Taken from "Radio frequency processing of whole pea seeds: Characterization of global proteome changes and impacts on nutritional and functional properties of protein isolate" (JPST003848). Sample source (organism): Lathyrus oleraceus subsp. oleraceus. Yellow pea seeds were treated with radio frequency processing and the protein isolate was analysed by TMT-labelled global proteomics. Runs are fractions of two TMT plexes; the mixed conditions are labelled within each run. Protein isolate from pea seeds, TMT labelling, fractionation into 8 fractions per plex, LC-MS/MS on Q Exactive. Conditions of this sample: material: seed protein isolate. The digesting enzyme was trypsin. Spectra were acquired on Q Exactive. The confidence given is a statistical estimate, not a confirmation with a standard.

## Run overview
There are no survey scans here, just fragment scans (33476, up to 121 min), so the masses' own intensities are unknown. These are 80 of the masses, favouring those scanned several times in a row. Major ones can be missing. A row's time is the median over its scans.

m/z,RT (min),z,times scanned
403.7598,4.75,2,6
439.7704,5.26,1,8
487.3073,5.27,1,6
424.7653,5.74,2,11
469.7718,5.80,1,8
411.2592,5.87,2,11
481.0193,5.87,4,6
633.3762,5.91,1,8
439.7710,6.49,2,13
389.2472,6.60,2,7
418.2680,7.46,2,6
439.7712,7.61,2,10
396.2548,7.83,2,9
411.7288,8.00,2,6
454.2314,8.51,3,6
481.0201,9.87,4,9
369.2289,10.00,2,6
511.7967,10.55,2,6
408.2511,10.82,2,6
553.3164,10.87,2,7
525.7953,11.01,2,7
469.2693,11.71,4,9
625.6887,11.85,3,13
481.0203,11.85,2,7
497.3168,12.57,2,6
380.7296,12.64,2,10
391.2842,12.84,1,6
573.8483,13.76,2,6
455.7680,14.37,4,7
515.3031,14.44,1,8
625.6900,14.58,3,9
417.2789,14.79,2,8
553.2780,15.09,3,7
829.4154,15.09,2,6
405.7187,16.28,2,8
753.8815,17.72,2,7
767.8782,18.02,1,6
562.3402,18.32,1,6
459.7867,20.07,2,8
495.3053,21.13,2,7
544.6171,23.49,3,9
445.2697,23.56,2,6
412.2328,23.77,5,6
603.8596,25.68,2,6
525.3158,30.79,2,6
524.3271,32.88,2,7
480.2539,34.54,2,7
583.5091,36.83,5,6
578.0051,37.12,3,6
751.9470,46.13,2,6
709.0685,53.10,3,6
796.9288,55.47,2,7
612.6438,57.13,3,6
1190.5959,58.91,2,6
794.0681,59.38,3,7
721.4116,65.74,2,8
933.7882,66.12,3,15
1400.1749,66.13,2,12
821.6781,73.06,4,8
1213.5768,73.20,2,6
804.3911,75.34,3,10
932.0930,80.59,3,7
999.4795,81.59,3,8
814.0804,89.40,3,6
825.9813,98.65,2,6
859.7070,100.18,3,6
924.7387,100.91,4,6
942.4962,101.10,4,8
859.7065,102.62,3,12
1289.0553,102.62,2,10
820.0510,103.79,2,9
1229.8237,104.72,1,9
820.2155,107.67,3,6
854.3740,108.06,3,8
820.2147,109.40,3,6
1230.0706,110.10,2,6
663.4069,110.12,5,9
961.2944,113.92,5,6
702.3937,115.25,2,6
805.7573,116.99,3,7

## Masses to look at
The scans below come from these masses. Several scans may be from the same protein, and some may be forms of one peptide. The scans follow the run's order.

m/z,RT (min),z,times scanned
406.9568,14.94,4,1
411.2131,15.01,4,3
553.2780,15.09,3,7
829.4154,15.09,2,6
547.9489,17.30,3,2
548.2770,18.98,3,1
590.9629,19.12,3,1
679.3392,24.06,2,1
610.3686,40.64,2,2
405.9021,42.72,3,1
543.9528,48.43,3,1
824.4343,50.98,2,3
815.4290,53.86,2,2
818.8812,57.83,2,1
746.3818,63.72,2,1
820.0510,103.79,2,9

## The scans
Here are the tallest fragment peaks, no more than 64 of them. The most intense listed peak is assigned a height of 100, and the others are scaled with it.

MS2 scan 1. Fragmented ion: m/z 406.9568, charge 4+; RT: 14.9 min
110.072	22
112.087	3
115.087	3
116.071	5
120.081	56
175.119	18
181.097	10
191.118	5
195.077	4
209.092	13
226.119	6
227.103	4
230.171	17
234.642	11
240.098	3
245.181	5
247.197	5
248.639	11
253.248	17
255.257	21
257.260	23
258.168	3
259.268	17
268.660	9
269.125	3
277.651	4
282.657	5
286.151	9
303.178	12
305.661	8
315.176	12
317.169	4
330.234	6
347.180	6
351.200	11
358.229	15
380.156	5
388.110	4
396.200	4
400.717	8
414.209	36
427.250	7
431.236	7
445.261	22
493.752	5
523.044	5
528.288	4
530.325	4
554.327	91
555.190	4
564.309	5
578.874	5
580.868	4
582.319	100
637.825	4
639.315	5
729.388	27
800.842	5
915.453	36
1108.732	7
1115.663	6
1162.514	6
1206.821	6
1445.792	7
Peaks accounted for: -
What it could be: none found

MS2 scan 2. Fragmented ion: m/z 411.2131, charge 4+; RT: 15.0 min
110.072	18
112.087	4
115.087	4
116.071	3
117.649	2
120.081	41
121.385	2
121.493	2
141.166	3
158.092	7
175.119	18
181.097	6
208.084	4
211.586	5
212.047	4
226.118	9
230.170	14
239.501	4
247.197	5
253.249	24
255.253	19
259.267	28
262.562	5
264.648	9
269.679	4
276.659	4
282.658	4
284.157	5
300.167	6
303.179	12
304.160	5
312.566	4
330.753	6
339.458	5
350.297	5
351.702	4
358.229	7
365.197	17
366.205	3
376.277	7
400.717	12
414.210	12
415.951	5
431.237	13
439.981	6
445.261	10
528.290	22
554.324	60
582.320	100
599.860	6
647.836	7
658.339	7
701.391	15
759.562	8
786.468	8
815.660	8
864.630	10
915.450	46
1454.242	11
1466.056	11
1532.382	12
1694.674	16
Peaks accounted for: 175.119 y1 +R, 303.179 y2 +Q, 431.237 y3 +Q, 528.290 y4 +P, 264.648 y4²⁺, 358.229 b1 +[TMT6plex]-Q, 445.261 b2 +S, 582.320 b3 +H, 365.197 b4²⁺ +F, 400.717 b5²⁺ +A, 915.450 b6 +D, 158.092 y1-NH3, 414.210 y3-NH3, 282.658 b3-H2O²⁺, 554.324 a3, 226.118 internal-QP, 110.072 H immonium, 112.087 R-NH3 immonium, 120.081 F immonium, 230.170 intact tag
What it could be:
1. [TMT6plex]-QSHFADAQPQQR: 99%
From: Vicilin (P13918)

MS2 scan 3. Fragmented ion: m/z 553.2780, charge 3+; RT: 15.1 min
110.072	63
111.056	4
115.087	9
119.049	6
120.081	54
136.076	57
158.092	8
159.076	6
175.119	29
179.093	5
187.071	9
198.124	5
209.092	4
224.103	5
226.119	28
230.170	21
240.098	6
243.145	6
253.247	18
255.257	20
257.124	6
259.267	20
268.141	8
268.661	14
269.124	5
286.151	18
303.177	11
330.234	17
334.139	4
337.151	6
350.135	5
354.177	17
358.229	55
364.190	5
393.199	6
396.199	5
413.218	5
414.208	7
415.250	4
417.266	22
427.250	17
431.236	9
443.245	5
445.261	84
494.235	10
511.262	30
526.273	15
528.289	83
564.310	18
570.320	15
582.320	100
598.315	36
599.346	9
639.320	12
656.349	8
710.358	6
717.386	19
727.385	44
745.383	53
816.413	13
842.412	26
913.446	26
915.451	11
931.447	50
Against scan 2, the neutral mass is about 15.99 Da heavier. Shared peaks include scan 2's b1, b2, y1, y2, y3 and y4. Moved by the same mass: scan 2's b3 to 598.315, b6 to 931.447.
Peaks accounted for: 175.119 y1 +R, 303.177 y2 +Q, 431.236 y3 +Q, 528.289 y4 +P, 656.349 y5 +Q, 727.385 y6 +A, 842.412 y7 +D, 913.446 y8 +A, 354.177 y9³⁺ +F, 358.229 b1 +[TMT6plex]-Q, 445.261 b2 +S, 598.315 b3 +H[Oxidation], 745.383 b4 +F, 816.413 b5 +A, 931.447 b6 +D, 158.092 y1-NH3, 286.151 y2-NH3, 414.208 y3-NH3, 511.262 y4-NH3, 639.320 y5-NH3, 710.358 y6-NH3, 427.250 b2-H2O, 330.234 a1, 417.266 a2, 570.320 a3, 717.386 a4, 159.076 internal-AD-CO, 187.071 internal-AD, 198.124 internal-QP-CO, 226.119 internal-QP, 257.124 internal-QQ, 334.139 internal-FAD, 110.072 H immonium, 120.081 F immonium, 230.170 intact tag
What it could be:
1. [TMT6plex]-QSH[Oxidation]FADAQPQQR: 50%
From: Vicilin (P13918), if the peptide is right

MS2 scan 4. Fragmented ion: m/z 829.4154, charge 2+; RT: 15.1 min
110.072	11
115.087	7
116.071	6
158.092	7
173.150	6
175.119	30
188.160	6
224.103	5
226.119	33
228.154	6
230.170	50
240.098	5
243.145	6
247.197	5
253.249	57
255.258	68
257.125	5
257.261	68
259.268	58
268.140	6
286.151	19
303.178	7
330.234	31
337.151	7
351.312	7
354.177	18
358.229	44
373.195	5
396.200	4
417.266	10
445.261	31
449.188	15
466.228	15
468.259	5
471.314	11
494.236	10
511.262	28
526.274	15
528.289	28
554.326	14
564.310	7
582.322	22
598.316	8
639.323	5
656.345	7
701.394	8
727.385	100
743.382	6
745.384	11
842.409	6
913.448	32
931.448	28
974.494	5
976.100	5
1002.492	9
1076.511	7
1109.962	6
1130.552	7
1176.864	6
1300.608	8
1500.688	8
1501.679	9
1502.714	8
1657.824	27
Peaks accounted for: -
What it could be: not identified

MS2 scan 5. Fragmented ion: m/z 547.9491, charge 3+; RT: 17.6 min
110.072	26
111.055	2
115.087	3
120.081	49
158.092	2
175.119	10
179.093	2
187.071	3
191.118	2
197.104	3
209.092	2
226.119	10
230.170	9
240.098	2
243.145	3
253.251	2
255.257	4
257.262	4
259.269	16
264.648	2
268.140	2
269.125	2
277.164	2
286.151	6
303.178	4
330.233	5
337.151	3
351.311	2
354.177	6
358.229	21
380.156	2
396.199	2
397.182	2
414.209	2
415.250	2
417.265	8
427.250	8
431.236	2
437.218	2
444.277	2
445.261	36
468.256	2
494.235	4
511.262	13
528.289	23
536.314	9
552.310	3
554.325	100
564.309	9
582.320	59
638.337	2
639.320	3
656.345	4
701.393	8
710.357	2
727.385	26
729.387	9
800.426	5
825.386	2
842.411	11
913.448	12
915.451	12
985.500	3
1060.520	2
Same neutral mass as scan 2, at another charge, but 3 min later. Recurring here: scan 2's b2, b3, b6, y1, y2, y3, y4 and y4²⁺.
Peaks accounted for: 175.119 y1 +R, 303.178 y2 +Q, 431.236 y3 +Q, 528.289 y4 +P, 264.648 y4²⁺, 656.345 y5 +Q, 727.385 y6 +A, 842.411 y7 +D, 913.448 y8 +A, 1060.520 y9 +F, 354.177 y9³⁺, 358.229 b1 +[TMT6plex]-Q, 445.261 b2 +S, 582.320 b3 +H, 729.387 b4 +F, 800.426 b5 +A, 915.451 b6 +D, 158.092 y1-NH3, 286.151 y2-NH3, 414.209 y3-NH3, 511.262 y4-NH3, 639.320 y5-NH3, 710.357 y6-NH3, 825.386 y7-NH3, 427.250 b2-H2O, 564.309 b3-H2O, 330.233 a1, 417.265 a2, 554.325 a3, 701.393 a4, 187.071 internal-AD, 226.119 internal-QP, 110.072 H immonium, 120.081 F immonium, 230.170 intact tag
What it could be:
1. [TMT6plex]-QSHFADAQPQQR: 99%
From: Vicilin (P13918)

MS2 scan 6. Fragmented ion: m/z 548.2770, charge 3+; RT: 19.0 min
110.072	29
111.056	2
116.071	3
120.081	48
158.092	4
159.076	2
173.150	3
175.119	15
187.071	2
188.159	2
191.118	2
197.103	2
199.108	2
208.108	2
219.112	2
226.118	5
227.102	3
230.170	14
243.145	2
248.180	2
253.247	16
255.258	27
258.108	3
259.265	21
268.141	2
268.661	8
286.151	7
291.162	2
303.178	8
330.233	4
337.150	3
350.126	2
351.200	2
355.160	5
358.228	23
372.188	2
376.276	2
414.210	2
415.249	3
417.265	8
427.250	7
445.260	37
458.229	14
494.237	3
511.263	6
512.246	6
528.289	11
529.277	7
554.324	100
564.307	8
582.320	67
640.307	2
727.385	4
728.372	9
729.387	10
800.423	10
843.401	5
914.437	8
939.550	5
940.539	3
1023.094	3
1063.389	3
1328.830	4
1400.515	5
Against scan 5, this peptide measures about 0.98 Da heavier. Recurring here: that scan's b1, b2, b3, b4, b5, y1 and y2. Shifted by that mass: that scan's y4 to 529.277, y6 to 728.372, y7 to 843.401, y8 to 914.437.
Peaks accounted for: 175.119 y1 +R, 303.178 y2 +Q, 529.277 y4 +PQ[Deamidated], 728.372 y6 +AQ, 843.401 y7 +D, 914.437 y8 +A, 358.228 b1 +[TMT6plex]-Q, 445.260 b2 +S, 582.320 b3 +H, 729.387 b4 +F, 800.423 b5 +A, 458.229 b6²⁺ +D, 158.092 y1-NH3, 286.151 y2-NH3, 414.210 y3-H2O, 511.263 y4-H2O, 512.246 y4-NH3, 640.307 y5-NH3, 427.250 b2-H2O, 564.307 b3-H2O, 330.233 a1, 417.265 a2, 554.324 a3, 159.076 internal-AD-CO, 187.071 internal-AD, 191.118 internal-FA-CO, 199.108 internal-PQ[Deamidated]-CO, 219.112 internal-FA, 226.118 internal-QP, 227.102 internal-PQ[Deamidated], 258.108 internal-Q[Deamidated]Q, 355.160 internal-QPQ[Deamidated], 110.072 H immonium, 120.081 F immonium, 230.170 intact tag
What it could be:
1. [TMT6plex]-QSHFADAQPQ[Deamidated]QR: 90%
2. [TMT6plex]-QSHFADAQ[Deamidated]PQQR: 5%
From: Vicilin (P13918)

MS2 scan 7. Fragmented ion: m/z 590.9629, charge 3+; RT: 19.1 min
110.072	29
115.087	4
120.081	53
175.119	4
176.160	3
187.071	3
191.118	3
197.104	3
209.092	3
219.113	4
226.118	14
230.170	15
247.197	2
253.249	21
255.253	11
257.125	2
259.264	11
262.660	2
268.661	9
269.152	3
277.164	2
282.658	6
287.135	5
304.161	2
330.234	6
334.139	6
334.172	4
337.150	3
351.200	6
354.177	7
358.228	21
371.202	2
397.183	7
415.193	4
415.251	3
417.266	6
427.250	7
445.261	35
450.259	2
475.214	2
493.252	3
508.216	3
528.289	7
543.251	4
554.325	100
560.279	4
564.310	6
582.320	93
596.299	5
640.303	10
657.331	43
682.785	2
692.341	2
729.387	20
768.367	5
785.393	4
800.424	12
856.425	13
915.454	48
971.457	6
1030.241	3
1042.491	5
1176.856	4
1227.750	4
Against scan 5, the neutral mass is about 129.04 Da heavier. The peaks in common include that scan's b1, b2, b3, b4, b5 and b6. Moved by the same mass: that scan's y1 to 304.161 (y2 here), y3 to 560.279 (y4 here), y4 to 657.331 (y5 here), y5 to 785.393 (y6 here), y6 to 856.425 (y7 here).
Peaks accounted for: 304.161 y2 +RE, 560.279 y4 +QQ, 657.331 y5 +P, 785.393 y6 +Q, 856.425 y7 +A, 971.457 y8 +D, 1042.491 y9 +A, 358.228 b1 +[TMT6plex]-Q, 445.261 b2 +S, 582.320 b3 +H, 729.387 b4 +F, 800.424 b5 +A, 915.454 b6 +D, 287.135 y2-NH3, 415.193 y3-NH3, 543.251 y4-NH3, 640.303 y5-NH3, 768.367 y6-NH3, 427.250 b2-H2O, 564.310 b3-H2O, 282.658 b3-H2O²⁺, 330.234 a1, 417.266 a2, 554.325 a3, 187.071 internal-AD, 191.118 internal-FA-CO, 219.113 internal-FA, 226.118 internal-QP, 257.125 internal-QQ, 334.139 internal-FAD, 354.177 internal-QPQ, 110.072 H immonium, 120.081 F immonium, 230.170 intact tag
What it could be:
1. [TMT6plex]-QSHFADAQPQQRE: 99%
From: Vicilin (P13918)

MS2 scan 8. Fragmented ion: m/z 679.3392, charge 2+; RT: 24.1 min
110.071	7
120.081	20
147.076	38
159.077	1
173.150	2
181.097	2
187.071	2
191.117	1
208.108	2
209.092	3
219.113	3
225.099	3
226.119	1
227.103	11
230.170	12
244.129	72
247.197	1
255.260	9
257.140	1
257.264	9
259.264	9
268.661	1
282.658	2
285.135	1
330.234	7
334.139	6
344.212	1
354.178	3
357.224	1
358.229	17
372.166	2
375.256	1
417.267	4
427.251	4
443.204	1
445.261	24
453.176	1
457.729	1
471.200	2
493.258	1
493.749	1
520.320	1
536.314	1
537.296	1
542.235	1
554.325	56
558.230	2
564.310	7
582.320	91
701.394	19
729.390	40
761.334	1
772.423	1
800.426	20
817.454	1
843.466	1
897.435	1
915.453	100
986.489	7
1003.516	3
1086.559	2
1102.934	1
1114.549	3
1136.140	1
Compared with scan 2, the neutral mass is about 284.16 Da lighter. Shared peaks include scan 2's b1, b2, b3 and b6. Moved by the same mass: scan 2's y3 to 147.076 (y1 here), y4 to 244.129 (y2 here).
Peaks accounted for: 147.076 y1 +Q, 244.129 y2 +P, 358.229 b1 +[TMT6plex]-Q, 445.261 b2 +S, 582.320 b3 +H, 729.390 b4 +F, 800.426 b5 +A, 915.453 b6 +D, 986.489 b7 +A, 493.749 b7²⁺, 1114.549 b8 +Q, 226.119 y2-H2O, 227.103 y2-NH3, 354.178 y3-H2O, 427.251 b2-H2O, 564.310 b3-H2O, 897.435 b6-H2O, 330.234 a1, 417.267 a2, 554.325 a3, 701.394 a4, 1086.559 a8, 159.077 internal-AD-CO, 187.071 internal-AD, 191.117 internal-FA-CO, 219.113 internal-FA, 225.099 internal-SH, 257.140 internal-HF-CO, 285.135 internal-HF, 334.139 internal-FAD, 372.166 internal-SHF, 443.204 internal-SHFA, 471.200 internal-HFAD, 110.071 H immonium, 120.081 F immonium, 230.170 intact tag
What it could be:
1. [TMT6plex]-QSHFADAQPQ: 99%
From: Vicilin (P13918)

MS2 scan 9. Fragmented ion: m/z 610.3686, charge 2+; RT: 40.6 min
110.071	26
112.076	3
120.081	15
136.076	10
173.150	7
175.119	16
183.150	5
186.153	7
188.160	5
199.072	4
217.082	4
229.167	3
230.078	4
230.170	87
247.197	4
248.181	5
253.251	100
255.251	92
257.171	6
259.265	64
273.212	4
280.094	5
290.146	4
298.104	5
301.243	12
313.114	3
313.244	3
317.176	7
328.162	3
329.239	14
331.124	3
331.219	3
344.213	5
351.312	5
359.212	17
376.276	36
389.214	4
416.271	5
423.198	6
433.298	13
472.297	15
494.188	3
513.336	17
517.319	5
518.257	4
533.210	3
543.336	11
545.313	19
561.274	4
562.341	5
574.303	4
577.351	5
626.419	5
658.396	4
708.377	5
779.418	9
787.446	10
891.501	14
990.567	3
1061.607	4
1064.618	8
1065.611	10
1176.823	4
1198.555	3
Peaks accounted for: 376.276 y1 +K[TMT6plex], 433.298 y2 +G, 562.341 y3 +E, 891.501 y6 +SEL, 329.239 b1 +[TMT6plex]-V, 416.271 b2 +S, 545.313 b3 +E, 658.396 b4 +L, 787.446 b5 +E, 301.243 a1, 517.319 a3, 230.170 intact tag
What it could be:
1. [TMT6plex]-VSELEGK[TMT6plex]: 80%
From: protein-disulfide reductase (KIW84_050393, A0A9D5AEJ1), if the peptide is right

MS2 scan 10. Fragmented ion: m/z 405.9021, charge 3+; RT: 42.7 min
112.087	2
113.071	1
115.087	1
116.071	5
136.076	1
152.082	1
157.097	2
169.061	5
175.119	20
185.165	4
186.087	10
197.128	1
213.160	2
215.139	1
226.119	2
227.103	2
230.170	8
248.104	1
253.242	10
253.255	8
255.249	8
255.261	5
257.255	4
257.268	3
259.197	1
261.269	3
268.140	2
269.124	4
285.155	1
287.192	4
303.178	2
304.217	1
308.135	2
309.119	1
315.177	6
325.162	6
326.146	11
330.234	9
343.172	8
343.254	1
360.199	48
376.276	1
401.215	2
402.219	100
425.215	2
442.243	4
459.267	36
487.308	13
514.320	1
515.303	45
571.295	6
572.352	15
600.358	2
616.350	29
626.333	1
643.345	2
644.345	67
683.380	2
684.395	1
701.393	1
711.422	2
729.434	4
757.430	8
Peaks accounted for: 175.119 y1 +R, 303.178 y2 +Q, 360.199 y3 +G, 459.267 y4 +V, 572.352 y5 +L, 701.393 y6 +E, 287.192 b1 +[TMT6plex]-G, 402.219 b2 +D, 515.303 b3 +L, 644.345 b4 +E, 757.430 b5 +L, 343.172 y3-NH3, 442.243 y4-NH3, 683.380 y6-H2O, 626.333 b4-H2O, 259.197 a1, 487.308 a3, 616.350 a4, 729.434 a5, 157.097 internal-VG, 185.165 internal-LV-CO, 186.087 internal-GQ, 213.160 internal-LV, 285.155 internal-VGQ, 112.087 R-NH3 immonium, 230.170 intact tag
What it could be:
1. [TMT6plex]-GDLELVGQR: 75%

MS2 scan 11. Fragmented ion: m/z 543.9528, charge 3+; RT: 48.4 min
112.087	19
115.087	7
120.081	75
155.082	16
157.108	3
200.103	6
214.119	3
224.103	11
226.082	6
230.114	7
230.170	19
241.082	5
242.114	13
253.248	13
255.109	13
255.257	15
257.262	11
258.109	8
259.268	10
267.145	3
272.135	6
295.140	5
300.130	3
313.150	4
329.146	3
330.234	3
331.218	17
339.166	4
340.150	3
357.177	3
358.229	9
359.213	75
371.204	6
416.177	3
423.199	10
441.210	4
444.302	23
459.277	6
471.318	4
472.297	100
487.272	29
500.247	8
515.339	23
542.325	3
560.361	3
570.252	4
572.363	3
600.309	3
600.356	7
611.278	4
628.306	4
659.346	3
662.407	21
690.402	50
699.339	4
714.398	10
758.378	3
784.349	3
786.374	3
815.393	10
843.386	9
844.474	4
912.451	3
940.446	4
Peaks accounted for: 272.135 y2 +D[Dehydrated]R, 371.204 y3 +V, 500.247 y4 +E, 628.306 y5 +Q, 699.339 y6 +A, 786.374 y7 +S, 940.446 y9 +PG, 359.213 b1 +[TMT6plex]-E, 472.297 b2 +L, 690.402 b4 +AF, 844.474 b6 +PG, 157.108 y1-H2O, 255.109 y2-NH3, 242.114 y4-NH3²⁺, 611.278 y5-NH3, 331.218 a1, 444.302 a2, 515.339 a3, 662.407 a4, 155.082 internal-PG, 200.103 internal-AQ, 230.114 internal-QE-CO, 258.109 internal-QE, 313.150 internal-PGSA, 329.146 internal-AQE, 339.166 internal-QEV-H2O, 357.177 internal-QEV, 416.177 internal-SAQE, 441.210 internal-PGSAQ, 570.252 internal-PGSAQE, 112.087 R-NH3 immonium, 120.081 F immonium, 230.170 intact tag
What it could be:
1. [TMT6plex]-ELAFPGSAQEVD[Dehydrated]R: 80%
From: Vicilin (P13918), if the peptide is right

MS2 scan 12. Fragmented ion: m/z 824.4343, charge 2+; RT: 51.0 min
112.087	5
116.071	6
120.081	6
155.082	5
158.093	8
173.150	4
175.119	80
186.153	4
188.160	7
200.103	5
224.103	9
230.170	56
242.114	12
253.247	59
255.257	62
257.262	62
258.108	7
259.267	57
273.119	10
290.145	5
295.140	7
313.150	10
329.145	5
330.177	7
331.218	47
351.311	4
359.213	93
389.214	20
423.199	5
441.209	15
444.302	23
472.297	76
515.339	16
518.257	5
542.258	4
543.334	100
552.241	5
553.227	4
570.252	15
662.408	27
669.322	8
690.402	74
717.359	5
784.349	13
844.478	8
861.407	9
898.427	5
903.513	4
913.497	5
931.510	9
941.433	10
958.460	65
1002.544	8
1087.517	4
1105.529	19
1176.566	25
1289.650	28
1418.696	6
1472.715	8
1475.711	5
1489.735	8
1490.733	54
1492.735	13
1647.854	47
Peaks accounted for: 175.119 y1 +R, 290.145 y2 +D, 389.214 y3 +V, 518.257 y4 +E, 717.359 y6 +AQ, 861.407 y8 +GS, 958.460 y9 +P, 1105.529 y10 +F, 1176.566 y11 +A, 1289.650 y12 +L, 359.213 b1 +[TMT6plex]-E, 472.297 b2 +L, 543.334 b3 +A, 690.402 b4 +F, 844.478 b6 +PG, 931.510 b7 +S, 1002.544 b8 +A, 158.093 y1-NH3, 273.119 y2-NH3, 941.433 y9-NH3, 1087.517 y10-H2O, 913.497 b7-H2O, 331.218 a1, 444.302 a2, 515.339 a3, 662.408 a4, 903.513 a7, 1647.854 p, 155.082 internal-PG, 200.103 internal-AQ, 224.103 internal-PGS-H2O, 242.114 internal-PGS, 258.108 internal-QE, 313.150 internal-PGSA, 329.145 internal-AQE, 441.209 internal-PGSAQ, 570.252 internal-PGSAQE, 112.087 R-NH3 immonium, 120.081 F immonium, 230.170 intact tag
What it could be:
1. [TMT6plex]-ELAFPGSAQEVDR: 99%
From: Vicilin (P13918)

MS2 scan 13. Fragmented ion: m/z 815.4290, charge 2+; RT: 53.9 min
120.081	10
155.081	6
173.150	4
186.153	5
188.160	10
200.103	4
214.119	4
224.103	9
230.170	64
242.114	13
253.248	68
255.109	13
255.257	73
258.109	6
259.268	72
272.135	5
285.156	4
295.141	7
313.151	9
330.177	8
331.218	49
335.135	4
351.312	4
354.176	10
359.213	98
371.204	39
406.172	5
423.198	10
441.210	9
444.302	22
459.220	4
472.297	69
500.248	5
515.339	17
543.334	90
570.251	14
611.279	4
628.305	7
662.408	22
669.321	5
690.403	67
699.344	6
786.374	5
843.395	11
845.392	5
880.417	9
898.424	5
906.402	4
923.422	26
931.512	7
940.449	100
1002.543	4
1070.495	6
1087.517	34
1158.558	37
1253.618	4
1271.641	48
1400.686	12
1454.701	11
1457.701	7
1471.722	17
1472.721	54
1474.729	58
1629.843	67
Against scan 12, this peptide measures about 18.01 Da lighter. Shared peaks include scan 12's b1, b2, b3, b4, b7 and b8. Shifted by that mass: scan 12's y2 to 272.135, y3 to 371.204, y4 to 500.248, y6 to 699.344, y8 to 843.395.
Peaks accounted for: 272.135 y2 +D[Dehydrated]R, 371.204 y3 +V, 500.248 y4 +E, 628.305 y5 +Q, 699.344 y6 +A, 786.374 y7 +S, 843.395 y8 +G, 940.449 y9 +P, 1087.517 y10 +F, 1158.558 y11 +A, 1271.641 y12 +L, 359.213 b1 +[TMT6plex]-E, 472.297 b2 +L, 543.334 b3 +A, 690.403 b4 +F, 931.512 b7 +PGS, 1002.543 b8 +A, 255.109 y2-NH3, 354.176 y3-NH3, 611.279 y5-NH3, 923.422 y9-NH3, 1070.495 y10-NH3, 1253.618 y12-H2O, 331.218 a1, 444.302 a2, 515.339 a3, 662.408 a4, 1629.843 p, 155.081 internal-PG, 200.103 internal-AQ, 224.103 internal-PGS-H2O, 242.114 internal-PGS, 258.109 internal-QE, 313.151 internal-PGSA, 441.210 internal-PGSAQ, 570.251 internal-PGSAQE, 120.081 F immonium, 230.170 intact tag
What it could be:
1. [TMT6plex]-ELAFPGSAQEVD[Dehydrated]R: 85%
From: Vicilin (P13918)

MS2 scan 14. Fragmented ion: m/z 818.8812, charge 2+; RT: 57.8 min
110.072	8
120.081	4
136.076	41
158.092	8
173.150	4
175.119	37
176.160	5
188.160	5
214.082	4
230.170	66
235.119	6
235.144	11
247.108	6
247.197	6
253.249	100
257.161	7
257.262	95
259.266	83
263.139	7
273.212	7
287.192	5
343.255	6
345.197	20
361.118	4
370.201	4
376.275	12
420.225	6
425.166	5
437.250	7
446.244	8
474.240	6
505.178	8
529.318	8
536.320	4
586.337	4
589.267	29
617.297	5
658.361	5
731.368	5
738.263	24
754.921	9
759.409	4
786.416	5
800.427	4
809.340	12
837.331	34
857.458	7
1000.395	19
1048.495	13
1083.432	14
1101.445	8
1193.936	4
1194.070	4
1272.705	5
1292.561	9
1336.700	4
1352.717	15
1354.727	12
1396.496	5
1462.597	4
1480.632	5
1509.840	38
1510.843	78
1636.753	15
Peaks accounted for: 175.119 y1 +R, 437.250 y3 +YV, 536.320 y4 +V, 800.427 y6 +YT, 1048.495 y8 +C[+45.9877]V, 1292.561 y10 +ED, 345.197 b1 +[+229.1629]-D, 474.240 b2 +E, 589.267 b3 +D, 738.263 b4 +C[+45.9877], 837.331 b5 +V, 1000.395 b6 +Y, 1101.445 b7 +T, 158.092 y1-NH3, 257.161 y2-NH3, 420.225 y3-NH3, 1083.432 b7-H2O, 446.244 a2, 809.340 a5, 1636.753 p, 136.076 Y immonium, 230.170 intact tag
What it could be:
1. [+229.1629]-DEDC[+45.9877]VYTVYVR: 90%
From: PLAT domain-containing protein 2 (KIW84_052685, A0A9D4WQN5)

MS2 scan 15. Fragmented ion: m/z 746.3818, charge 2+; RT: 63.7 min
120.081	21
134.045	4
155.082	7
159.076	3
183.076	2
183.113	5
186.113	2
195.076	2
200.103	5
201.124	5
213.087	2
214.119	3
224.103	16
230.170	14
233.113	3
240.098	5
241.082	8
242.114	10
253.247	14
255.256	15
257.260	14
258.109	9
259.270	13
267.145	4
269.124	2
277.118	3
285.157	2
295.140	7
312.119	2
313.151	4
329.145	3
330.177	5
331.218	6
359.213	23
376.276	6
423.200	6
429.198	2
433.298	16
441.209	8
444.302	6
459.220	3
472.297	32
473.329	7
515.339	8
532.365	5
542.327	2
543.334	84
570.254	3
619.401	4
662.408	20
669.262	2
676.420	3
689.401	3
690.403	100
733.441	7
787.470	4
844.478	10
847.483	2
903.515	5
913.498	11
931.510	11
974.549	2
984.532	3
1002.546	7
Compared with scan 12, the neutral mass is about 156.11 Da lighter. The peaks in common include scan 12's b1, b2, b3, b4, b6, b7 and b8. Shifted by that mass: scan 12's y2 to 134.045 (y1 here), y3 to 233.113 (y2 here).
Peaks accounted for: 134.045 y1 +D, 233.113 y2 +V, 359.213 b1 +[TMT6plex]-E, 472.297 b2 +L, 543.334 b3 +A, 690.403 b4 +F, 844.478 b6 +PG, 931.510 b7 +S, 1002.546 b8 +A, 913.498 b7-H2O, 984.532 b8-H2O, 331.218 a1, 444.302 a2, 515.339 a3, 662.408 a4, 903.515 a7, 974.549 a8, 155.082 internal-PG, 159.076 internal-SA, 200.103 internal-AQ, 224.103 internal-PGS-H2O, 240.098 internal-QE-H2O, 242.114 internal-PGS, 258.109 internal-QE, 313.151 internal-PGSA, 329.145 internal-AQE, 441.209 internal-PGSAQ, 570.254 internal-PGSAQE, 120.081 F immonium, 230.170 intact tag
What it could be:
1. [TMT6plex]-ELAFPGSAQEVD: 99%
From: Vicilin (P13918)

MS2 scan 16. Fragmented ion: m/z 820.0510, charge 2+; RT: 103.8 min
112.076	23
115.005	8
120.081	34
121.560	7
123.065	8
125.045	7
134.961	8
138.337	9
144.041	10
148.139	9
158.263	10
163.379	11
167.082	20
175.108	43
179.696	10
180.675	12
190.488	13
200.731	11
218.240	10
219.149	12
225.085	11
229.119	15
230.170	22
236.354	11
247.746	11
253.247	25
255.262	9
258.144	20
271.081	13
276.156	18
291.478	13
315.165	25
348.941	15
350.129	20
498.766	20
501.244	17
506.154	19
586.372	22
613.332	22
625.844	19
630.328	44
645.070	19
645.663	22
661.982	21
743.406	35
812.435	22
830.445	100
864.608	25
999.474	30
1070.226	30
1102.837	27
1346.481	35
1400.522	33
Peaks accounted for: -
What it could be: no reliable match

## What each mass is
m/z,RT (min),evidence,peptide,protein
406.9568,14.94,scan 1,no label,-
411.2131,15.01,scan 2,[TMT6plex]-QSHFADAQPQQR,Vicilin (P13918)
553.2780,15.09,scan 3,[TMT6plex]-QSH[Oxidation]FADAQPQQR (uncertain),"Vicilin (P13918), if the peptide is right"
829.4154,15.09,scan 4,no label,-
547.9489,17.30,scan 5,[TMT6plex]-QSHFADAQPQQR,Vicilin (P13918)
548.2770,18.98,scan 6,[TMT6plex]-QSHFADAQPQ[Deamidated]QR (site uncertain),Vicilin (P13918)
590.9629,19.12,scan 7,[TMT6plex]-QSHFADAQPQQRE,Vicilin (P13918)
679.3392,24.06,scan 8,[TMT6plex]-QSHFADAQPQ,Vicilin (P13918)
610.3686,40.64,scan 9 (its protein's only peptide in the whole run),[TMT6plex]-VSELEGK[TMT6plex] (uncertain),"protein-disulfide reductase (A0A9D5AEJ1), if the peptide is right (rests on one peptide)"
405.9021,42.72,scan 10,[TMT6plex]-GDLELVGQR (uncertain),-
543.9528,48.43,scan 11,[TMT6plex]-ELAFPGSAQEVD[Dehydrated]R (uncertain),"Vicilin (P13918), if the peptide is right"
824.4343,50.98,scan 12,[TMT6plex]-ELAFPGSAQEVDR,Vicilin (P13918)
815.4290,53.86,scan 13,[TMT6plex]-ELAFPGSAQEVD[Dehydrated]R,Vicilin (P13918)
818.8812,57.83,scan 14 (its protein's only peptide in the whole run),[+229.1629]-DEDC[+45.9877]VYTVYVR,PLAT domain-containing protein 2 (A0A9D4WQN5) (rests on one peptide)
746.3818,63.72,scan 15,[TMT6plex]-ELAFPGSAQEVD,Vicilin (P13918)
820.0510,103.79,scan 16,no label,-

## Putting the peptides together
- Scans 2, 5, 6, 7, 8, 12, 13 and 15: 5 peptides of Vicilin (P13918). These scans cover residues 415-427 and 434-446 of its 459 residues. Scans 3 and 11 may belong here too.